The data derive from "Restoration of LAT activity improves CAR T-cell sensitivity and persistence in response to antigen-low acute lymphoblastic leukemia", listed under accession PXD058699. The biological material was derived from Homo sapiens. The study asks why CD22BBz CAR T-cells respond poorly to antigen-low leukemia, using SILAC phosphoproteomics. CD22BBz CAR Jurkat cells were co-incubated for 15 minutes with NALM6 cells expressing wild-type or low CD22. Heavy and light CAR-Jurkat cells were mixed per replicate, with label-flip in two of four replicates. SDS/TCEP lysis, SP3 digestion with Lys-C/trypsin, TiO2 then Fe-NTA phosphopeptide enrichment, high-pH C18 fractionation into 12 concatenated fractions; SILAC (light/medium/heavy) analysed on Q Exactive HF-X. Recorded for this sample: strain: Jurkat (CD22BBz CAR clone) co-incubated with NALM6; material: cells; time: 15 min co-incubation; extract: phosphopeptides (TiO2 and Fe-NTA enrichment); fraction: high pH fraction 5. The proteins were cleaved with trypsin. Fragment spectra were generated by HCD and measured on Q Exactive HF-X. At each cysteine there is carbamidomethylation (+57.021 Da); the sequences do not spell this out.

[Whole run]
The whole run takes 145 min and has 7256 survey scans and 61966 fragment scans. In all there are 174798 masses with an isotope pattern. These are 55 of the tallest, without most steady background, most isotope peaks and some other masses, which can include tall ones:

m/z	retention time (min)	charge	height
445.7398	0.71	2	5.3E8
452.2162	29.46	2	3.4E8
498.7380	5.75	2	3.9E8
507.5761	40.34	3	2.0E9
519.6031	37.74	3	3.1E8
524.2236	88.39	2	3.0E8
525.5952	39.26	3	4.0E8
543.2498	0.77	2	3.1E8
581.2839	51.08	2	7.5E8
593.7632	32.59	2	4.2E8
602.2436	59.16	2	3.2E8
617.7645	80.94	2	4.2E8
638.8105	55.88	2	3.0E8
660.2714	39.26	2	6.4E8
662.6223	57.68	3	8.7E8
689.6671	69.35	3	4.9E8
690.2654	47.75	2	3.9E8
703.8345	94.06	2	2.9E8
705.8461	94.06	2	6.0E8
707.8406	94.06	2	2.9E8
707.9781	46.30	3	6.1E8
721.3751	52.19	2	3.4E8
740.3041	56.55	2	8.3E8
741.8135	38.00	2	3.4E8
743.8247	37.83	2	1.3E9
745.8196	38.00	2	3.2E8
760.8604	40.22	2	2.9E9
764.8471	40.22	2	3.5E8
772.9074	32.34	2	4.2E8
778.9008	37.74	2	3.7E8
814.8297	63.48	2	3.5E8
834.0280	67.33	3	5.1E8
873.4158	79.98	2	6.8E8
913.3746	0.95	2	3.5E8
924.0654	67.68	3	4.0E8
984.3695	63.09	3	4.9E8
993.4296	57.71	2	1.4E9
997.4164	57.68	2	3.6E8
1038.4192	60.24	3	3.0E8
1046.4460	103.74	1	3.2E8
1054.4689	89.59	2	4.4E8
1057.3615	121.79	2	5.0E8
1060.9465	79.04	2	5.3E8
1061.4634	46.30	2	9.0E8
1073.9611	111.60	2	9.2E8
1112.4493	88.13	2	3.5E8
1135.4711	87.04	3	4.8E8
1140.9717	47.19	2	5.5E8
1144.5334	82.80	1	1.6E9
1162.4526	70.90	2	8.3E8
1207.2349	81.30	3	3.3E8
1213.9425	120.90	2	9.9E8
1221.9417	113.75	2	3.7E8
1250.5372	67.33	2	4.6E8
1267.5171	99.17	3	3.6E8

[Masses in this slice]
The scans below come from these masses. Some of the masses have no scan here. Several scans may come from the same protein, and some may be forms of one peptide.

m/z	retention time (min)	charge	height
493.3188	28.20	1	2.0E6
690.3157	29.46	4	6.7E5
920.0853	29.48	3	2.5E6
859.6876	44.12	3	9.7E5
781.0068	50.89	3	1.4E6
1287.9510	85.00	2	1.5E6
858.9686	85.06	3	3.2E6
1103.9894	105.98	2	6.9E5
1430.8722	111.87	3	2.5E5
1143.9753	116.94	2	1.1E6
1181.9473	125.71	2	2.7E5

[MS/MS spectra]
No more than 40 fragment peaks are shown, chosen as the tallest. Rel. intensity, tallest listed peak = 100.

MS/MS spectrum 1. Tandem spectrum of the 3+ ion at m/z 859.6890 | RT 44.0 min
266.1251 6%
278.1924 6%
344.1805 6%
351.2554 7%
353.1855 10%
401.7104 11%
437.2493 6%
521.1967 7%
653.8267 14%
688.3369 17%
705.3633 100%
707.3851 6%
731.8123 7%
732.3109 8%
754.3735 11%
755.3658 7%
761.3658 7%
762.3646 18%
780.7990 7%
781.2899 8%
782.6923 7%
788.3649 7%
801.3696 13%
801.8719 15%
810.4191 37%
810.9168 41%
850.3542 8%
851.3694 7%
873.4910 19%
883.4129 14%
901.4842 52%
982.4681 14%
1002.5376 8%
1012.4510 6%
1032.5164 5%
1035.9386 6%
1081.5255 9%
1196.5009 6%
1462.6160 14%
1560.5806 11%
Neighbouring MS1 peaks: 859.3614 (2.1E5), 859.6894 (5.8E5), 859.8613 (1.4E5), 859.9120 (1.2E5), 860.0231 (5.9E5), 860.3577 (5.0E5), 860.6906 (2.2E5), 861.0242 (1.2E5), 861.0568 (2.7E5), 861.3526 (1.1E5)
Fragment assignments: y3 +TVK(+4) = 351.2554; y6 +CNE = 754.3735; y7 +E = 883.4129; y8 +E = 1012.4510; b6 = 705.3633; b6++ = 353.1855; b7++ +P = 401.7104; b8 +V = 901.4842; b9 +T = 1002.5376; y10-H3PO4 = 1196.5009; b6-NH3 = 688.3369; b6-H2O++ = 344.1805; a8 = 873.4910
Sequence: R(+6)PTETNPVTS(ph)NS(ph)DEECNETVK(+4), 80% or something else, 20%
Protein: Transcriptional regulator ATRX (ATRX, P46100), if the peptide is right

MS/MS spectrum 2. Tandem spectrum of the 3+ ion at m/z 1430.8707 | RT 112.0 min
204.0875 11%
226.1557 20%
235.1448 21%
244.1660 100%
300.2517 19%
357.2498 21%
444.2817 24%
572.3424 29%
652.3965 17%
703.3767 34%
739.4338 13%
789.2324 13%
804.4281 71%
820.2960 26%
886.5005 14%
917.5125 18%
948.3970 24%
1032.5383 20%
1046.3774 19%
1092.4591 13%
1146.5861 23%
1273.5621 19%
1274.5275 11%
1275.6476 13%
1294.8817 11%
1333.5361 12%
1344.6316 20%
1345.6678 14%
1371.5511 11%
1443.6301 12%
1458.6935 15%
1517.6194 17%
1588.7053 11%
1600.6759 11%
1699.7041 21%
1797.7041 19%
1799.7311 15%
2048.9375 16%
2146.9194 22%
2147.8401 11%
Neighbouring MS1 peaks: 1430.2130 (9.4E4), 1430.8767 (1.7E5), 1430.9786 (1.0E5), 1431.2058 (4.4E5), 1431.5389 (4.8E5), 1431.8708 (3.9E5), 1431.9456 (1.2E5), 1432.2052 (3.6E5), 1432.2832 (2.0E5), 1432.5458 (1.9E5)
Fragment assignments: y2 +PK = 244.1660; y3 +L = 357.2498; y4 +S = 444.2817; y5 +Q = 572.3424; y6 +M = 703.3767; y7 +T = 804.4281; y8 +I = 917.5125; y9 +D = 1032.5383; y10 +N = 1146.5861; y15 = 1799.7311; b6 = 789.2324; b8 +EK = 1046.3774; b11 +PLD = 1371.5511; y2-H2O = 226.1557; y12-H3PO4 = 1344.6316; y13-H3PO4 = 1458.6935; y19-H3PO4++ = 1092.4591; b7-H3PO4 = 820.2960; b8-H3PO4 = 948.3970; b11-H3PO4 = 1273.5621; b13-H3PO4 = 1517.6194; b15-H3PO4 = 1797.7041; a2 = 235.1448
Sequence: YVES(ph)DDEKPLDDET(ph)VNEDAS(ph)NENS(ph)ENDITMQSLPK, 85% or something else, 15%
Protein: Transcriptional regulator ATRX (ATRX, P46100)

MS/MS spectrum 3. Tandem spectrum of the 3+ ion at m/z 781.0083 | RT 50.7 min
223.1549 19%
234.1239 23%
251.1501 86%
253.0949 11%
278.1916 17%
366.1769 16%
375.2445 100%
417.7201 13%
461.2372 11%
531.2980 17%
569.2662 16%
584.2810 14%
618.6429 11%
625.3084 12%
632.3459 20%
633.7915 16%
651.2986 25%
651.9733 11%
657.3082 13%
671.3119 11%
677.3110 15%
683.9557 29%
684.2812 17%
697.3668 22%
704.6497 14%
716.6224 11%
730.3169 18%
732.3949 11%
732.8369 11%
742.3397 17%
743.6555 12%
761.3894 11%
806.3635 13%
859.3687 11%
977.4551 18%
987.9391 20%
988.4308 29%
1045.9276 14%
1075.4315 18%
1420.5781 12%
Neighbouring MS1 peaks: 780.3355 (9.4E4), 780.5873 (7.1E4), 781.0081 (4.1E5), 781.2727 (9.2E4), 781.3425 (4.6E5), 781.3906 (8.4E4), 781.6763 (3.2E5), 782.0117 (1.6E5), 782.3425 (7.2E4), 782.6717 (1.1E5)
Fragment assignments: y2 +PR(+6) = 278.1916; y3 +P = 375.2445; y6 +TSS(ph) = 730.3169; y7 +E = 859.3687; y9 +SE = 1075.4315; y12 +SEE = 1420.5781; y17++ = 988.4308; y18++ +D = 1045.9276; b2 +LH = 251.1501; b3 +D = 366.1769; b6 +FLA = 697.3668; b7++ +H = 417.7201; b8++ +S = 461.2372; b10++ +SE = 569.2662; b11++ +E = 633.7915; b12++ +S = 677.3110; b14++ +EE = 806.3635; y5-H3PO4 = 531.2980; y6-H3PO4 = 632.3459; y7-H3PO4 = 761.3894; y9-H3PO4 = 977.4551; b13-H2O++ = 732.8369; a2 = 223.1549; int HD = 253.0949
Sequence: LHDFLAHSSEESEETSS(ph)PPR(+6), 90% or LHDFLAHSSEESEETS(ph)SPPR(+6), 5%
Protein: Transcriptional regulator ATRX (ATRX, P46100)

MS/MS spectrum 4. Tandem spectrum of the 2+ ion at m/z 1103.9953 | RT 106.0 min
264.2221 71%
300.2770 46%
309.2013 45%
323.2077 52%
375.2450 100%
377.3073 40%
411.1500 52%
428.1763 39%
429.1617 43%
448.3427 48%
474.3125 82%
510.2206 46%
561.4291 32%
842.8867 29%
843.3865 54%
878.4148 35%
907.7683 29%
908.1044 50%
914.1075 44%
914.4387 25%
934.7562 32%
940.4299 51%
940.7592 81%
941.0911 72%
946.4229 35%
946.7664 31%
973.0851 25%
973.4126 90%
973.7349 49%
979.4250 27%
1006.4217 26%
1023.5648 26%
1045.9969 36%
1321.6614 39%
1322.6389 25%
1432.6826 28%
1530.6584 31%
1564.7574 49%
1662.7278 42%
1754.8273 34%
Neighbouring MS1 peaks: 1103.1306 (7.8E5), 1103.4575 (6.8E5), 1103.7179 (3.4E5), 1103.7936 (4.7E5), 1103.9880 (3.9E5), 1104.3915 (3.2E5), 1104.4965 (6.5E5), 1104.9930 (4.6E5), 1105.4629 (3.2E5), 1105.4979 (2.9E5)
Fragment assignments: y2 +LK(+4) = 264.2221; y3 +I = 377.3073; y4 +A = 448.3427; y5 +L = 561.4291; y9 = 1023.5648; y14 = 1662.7278; y12-H3PO4 = 1321.6614; y13-NH3 = 1530.6584; y14-H3PO4 = 1564.7574; b4-H2O = 428.1763; b4-NH3 = 429.1617
Sequence: QSETVDQNS(ph)DSDEMLAILK(+4), 85% or something else, 15%
Protein: Transcriptional regulator ATRX (ATRX, P46100)

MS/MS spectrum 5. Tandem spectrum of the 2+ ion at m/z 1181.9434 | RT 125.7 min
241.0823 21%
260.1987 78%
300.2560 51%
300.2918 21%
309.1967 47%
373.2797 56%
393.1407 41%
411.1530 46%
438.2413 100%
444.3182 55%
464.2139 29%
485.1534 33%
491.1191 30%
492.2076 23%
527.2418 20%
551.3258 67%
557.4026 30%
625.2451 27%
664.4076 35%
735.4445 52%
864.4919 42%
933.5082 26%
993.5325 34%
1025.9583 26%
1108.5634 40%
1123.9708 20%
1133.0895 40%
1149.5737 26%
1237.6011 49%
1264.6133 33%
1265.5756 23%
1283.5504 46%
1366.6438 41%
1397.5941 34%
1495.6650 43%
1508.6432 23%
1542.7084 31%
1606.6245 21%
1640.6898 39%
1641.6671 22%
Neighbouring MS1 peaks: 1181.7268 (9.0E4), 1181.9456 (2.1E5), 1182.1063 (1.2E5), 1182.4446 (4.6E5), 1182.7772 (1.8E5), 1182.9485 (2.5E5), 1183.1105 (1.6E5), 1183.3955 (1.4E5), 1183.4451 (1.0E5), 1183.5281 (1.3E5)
Fragment assignments: y2 +LK = 260.1987; y3 +I = 373.2797; y4 +A = 444.3182; y5 +L = 557.4026; y11-H3PO4 = 1283.5504; y12-H3PO4 = 1397.5941; y13-NH3 = 1606.6245; y14-H3PO4 = 1640.6898; b5-H3PO4 = 527.2418
Sequence: QS(ph)ETVDQNS(ph)DS(ph)DEMLAILK, 45% or QSET(ph)VDQNS(ph)DS(ph)DEMLAILK, 40% or something else, 15%
Protein: Transcriptional regulator ATRX (ATRX, P46100)

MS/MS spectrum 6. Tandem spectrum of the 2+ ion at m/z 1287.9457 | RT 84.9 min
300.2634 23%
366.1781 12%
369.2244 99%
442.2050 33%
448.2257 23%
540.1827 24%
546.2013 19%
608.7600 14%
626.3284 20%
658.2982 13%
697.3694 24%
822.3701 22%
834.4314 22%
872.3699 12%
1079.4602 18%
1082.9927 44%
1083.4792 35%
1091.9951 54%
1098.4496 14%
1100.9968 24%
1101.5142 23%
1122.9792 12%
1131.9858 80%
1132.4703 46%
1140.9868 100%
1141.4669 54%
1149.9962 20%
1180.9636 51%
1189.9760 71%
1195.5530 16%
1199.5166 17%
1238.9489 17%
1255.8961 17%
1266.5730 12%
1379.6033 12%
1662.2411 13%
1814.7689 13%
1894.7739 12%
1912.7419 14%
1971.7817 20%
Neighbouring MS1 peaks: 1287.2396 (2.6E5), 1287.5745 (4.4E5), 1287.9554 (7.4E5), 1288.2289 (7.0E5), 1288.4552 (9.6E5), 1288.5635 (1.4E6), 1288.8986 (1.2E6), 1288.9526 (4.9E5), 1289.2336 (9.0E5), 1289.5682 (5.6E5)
Fragment assignments: y3 +PPR = 369.2244; b3 +LHD = 366.1781; b5 +FL = 626.3284; b6 +A = 697.3694; b7 +H = 834.4314; b11 = 1266.5730; precursor-H3PO4++ = 1238.9489
Sequence: LHDFLAHSSEES(ph)EET(ph)S(ph)S(ph)PPR, 30% or LHDFLAHS(ph)S(ph)EES(ph)EETSS(ph)PPR, 10% or LHDFLAHS(ph)SEES(ph)EETS(ph)S(ph)PPR, 5% or LHDFLAHSS(ph)EES(ph)EETS(ph)S(ph)PPR, 5% or something else, 50%
Protein: Transcriptional regulator ATRX (ATRX, P46100), if the peptide is right

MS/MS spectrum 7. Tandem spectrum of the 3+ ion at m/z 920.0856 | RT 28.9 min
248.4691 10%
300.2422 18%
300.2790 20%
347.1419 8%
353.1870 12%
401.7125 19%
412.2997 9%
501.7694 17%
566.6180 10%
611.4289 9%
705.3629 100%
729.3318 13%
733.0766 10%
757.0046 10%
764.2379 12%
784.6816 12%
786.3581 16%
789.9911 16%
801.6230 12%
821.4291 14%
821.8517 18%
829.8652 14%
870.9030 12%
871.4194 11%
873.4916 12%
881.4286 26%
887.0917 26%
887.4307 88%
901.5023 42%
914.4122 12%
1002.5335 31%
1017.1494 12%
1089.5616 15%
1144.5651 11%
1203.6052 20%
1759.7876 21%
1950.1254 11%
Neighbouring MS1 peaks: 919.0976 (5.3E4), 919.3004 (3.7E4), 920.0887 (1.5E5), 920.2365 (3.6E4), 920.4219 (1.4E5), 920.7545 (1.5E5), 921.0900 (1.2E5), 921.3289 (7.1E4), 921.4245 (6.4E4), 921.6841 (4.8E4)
Fragment assignments: y3 +K(+4)EK(+4) = 412.2997; y9 = 1144.5651; b6 = 705.3629; b6++ = 353.1870; b7++ +P = 401.7125; b9 +VT = 1002.5335; b9++ = 501.7694; b10 +S = 1089.5616; b11 +N = 1203.6052; y12-H3PO4++ = 729.3318; y13-H3PO4++ = 786.3581; y14-H3PO4++ = 829.8652; y15-H3PO4 = 1759.7876; precursor-H3PO4+++ = 887.4307; precursor-NH3+++ = 914.4122
Sequence: R(+6)PTETNPVTSNS(ph)DEECNETVK(+4)EK(+4), 75% or R(+6)PTETNPVTSNSDEECNET(ph)VK(+4)EK(+4), 15%
Protein: Transcriptional regulator ATRX (ATRX, P46100)

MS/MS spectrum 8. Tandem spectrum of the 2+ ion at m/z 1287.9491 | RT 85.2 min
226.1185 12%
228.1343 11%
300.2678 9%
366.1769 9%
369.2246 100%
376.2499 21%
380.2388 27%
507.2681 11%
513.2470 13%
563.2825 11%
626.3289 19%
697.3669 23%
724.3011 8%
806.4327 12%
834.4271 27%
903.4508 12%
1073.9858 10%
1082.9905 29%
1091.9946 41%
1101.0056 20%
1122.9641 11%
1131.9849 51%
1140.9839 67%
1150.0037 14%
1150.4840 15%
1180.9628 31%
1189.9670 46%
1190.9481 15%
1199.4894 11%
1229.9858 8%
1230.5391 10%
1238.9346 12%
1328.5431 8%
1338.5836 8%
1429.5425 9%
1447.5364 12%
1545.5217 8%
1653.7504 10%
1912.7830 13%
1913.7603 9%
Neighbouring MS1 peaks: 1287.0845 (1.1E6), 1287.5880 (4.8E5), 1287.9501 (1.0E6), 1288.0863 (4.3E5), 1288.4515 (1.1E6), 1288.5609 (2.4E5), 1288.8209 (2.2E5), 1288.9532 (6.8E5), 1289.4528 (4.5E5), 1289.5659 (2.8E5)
Fragment assignments: y3 +PPR = 369.2246; y6 +TSS(ph) = 724.3011; b3 +LHD = 366.1769; b4 +F = 513.2470; b5 +L = 626.3289; b6 +A = 697.3669; b7 +H = 834.4271; b8-H3PO4 = 903.4508; b10-H3PO4 = 1199.4894; b11-H3PO4 = 1328.5431; a7 = 806.4327
Sequence: LHDFLAHS(ph)S(ph)EES(ph)EETSS(ph)PPR, 80% or something else, 20%
Protein: Transcriptional regulator ATRX (ATRX, P46100), if the peptide is right

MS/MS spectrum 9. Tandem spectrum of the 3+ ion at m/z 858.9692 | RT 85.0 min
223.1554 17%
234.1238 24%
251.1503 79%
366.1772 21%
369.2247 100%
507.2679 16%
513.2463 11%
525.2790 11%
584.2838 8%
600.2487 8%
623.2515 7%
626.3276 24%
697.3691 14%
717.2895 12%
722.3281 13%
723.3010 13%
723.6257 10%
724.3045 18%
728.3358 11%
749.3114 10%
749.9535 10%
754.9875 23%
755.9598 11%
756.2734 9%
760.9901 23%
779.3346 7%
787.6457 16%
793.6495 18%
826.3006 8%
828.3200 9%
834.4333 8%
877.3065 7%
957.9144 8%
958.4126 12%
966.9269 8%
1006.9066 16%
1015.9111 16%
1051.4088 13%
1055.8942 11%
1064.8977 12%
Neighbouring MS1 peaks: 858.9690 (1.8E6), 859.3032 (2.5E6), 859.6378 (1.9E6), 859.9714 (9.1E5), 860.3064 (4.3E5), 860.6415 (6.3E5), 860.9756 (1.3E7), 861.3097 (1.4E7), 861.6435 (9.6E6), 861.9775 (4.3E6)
Relative to scan 3, the neutral mass is about 233.88 Da heavier. Recurring here: scan 3's b2, b3 and b6.
Fragment assignments: y3 +PPR = 369.2247; y5 +SS(ph) = 623.2515; y6 +T = 724.3045; b2 +LH = 251.1503; b3 +D = 366.1772; b4 +F = 513.2463; b5 +L = 626.3276; b6 +A = 697.3691; b7 +H = 834.4333; y5-H3PO4 = 525.2790; y9-H3PO4 = 1051.4088; b10-H3PO4++ = 600.2487; b14-H3PO4++ = 877.3065; a2 = 223.1554; precursor-H3PO4+++ = 826.3006
Sequence: LHDFLAHS(ph)S(ph)EES(ph)EETSS(ph)PPR, 85% or LHDFLAHS(ph)S(ph)EES(ph)EETS(ph)SPPR, 5%
Protein: Transcriptional regulator ATRX (ATRX, P46100)

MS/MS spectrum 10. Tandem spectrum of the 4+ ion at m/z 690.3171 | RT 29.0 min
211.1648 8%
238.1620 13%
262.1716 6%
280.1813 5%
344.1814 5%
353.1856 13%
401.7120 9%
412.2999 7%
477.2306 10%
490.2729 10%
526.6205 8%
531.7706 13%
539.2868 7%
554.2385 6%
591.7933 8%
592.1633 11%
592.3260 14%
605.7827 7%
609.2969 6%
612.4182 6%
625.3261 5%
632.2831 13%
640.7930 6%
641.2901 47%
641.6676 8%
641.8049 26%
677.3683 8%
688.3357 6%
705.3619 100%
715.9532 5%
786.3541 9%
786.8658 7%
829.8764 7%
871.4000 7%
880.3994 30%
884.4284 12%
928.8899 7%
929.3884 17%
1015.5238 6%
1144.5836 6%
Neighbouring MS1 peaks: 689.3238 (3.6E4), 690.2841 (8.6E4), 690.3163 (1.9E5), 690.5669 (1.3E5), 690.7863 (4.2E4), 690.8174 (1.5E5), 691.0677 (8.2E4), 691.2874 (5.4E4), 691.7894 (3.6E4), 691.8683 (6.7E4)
Fragment assignments: y2 +EK(+4) = 280.1813; y3 +K(+4) = 412.2999; y5 +TV = 612.4182; y9 = 1144.5836; y15++ = 929.3884; b4 = 490.2729; b6 +TN = 705.3619; b6++ = 353.1856; b7++ +P = 401.7120; y2-H2O = 262.1716; y13-H3PO4++ = 786.3541; y14-H3PO4++ = 829.8764; y15-H3PO4++ = 880.3994; b6-NH3 = 688.3357; b6-H2O++ = 344.1814; a6 = 677.3683
Sequence: R(+6)PTETNPVTSNS(ph)DEECNETVK(+4)EK(+4), 75% or R(+6)PTETNPVTS(ph)NSDEECNETVK(+4)EK(+4), 20%
Protein: Transcriptional regulator ATRX (ATRX, P46100)

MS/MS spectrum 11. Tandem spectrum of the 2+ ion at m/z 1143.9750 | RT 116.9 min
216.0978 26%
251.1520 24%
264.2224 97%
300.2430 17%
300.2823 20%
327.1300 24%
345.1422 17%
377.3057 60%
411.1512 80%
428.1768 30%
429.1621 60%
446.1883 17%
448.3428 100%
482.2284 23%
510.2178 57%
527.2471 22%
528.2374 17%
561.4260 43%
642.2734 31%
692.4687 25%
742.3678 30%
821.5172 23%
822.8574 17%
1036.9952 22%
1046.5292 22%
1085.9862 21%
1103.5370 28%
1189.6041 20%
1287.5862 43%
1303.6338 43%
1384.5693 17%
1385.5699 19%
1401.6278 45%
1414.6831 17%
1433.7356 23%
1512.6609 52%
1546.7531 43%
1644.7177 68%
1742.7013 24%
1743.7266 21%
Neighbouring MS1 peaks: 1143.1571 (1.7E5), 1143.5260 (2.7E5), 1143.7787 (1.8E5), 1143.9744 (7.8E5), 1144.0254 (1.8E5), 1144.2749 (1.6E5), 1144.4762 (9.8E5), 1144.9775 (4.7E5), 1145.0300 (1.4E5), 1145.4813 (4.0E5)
Relative to scan 4, the neutral mass is about 79.96 Da heavier. Recurring here: scan 4's y2, y3, y4 and y5. Moved by the same mass: that scan's y9 to 1103.5370, y14 to 1742.7013.
Fragment assignments: y2 +LK(+4) = 264.2224; y3 +I = 377.3057; y4 +A = 448.3428; y5 +L = 561.4260; y6 +M = 692.4687; y7 +E = 821.5172; y9 +S(ph)D = 1103.5370; y11 +S(ph)D = 1385.5699; y14 +DQN = 1742.7013; b2 +QS = 216.0978; b3 +E = 345.1422; b4 +T = 446.1883; y11-H3PO4 = 1287.5862; y12-H3PO4 = 1401.6278; y14-H3PO4 = 1644.7177; y14-H3PO4++ = 822.8574; b3-H2O = 327.1300; b4-H2O = 428.1768; b4-NH3 = 429.1621; b5-H2O = 527.2471; b5-NH3 = 528.2374; b6-H2O = 642.2734
Sequence: QSETVDQNS(ph)DS(ph)DEMLAILK(+4), 99%
Protein: Transcriptional regulator ATRX (ATRX, P46100)

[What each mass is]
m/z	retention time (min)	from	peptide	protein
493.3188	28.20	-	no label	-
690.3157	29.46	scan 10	R(+6)PTETNPVTSNS(ph)DEECNETVK(+4)EK(+4) (site uncertain)	ATRX
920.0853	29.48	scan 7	R(+6)PTETNPVTSNS(ph)DEECNETVK(+4)EK(+4) (site uncertain)	ATRX
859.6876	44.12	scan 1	R(+6)PTETNPVTS(ph)NS(ph)DEECNETVK(+4) (uncertain)	ATRX, if the peptide is right
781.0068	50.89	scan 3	LHDFLAHSSEESEETSS(ph)PPR(+6) (site uncertain)	ATRX
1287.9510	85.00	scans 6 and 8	LHDFLAHS(ph)S(ph)EES(ph)EETSS(ph)PPR (uncertain)	ATRX, if the peptide is right
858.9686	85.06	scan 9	LHDFLAHS(ph)S(ph)EES(ph)EETSS(ph)PPR (site uncertain)	ATRX
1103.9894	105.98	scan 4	QSETVDQNS(ph)DSDEMLAILK(+4)	ATRX
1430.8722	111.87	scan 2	YVES(ph)DDEKPLDDET(ph)VNEDAS(ph)NENS(ph)ENDITMQSLPK	ATRX
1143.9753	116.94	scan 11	QSETVDQNS(ph)DS(ph)DEMLAILK(+4)	ATRX
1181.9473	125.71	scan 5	QS(ph)ETVDQNS(ph)DS(ph)DEMLAILK (site uncertain)	ATRX

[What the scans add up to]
- Scans 2, 3, 4, 5, 7, 9, 10 and 11: 4 peptides of Transcriptional regulator ATRX (ATRX, P46100). These scans cover residues 18-37, 89-123, 666-688 and 721-739 of its 2492 residues. Scans 1, 6 and 8 may belong here too.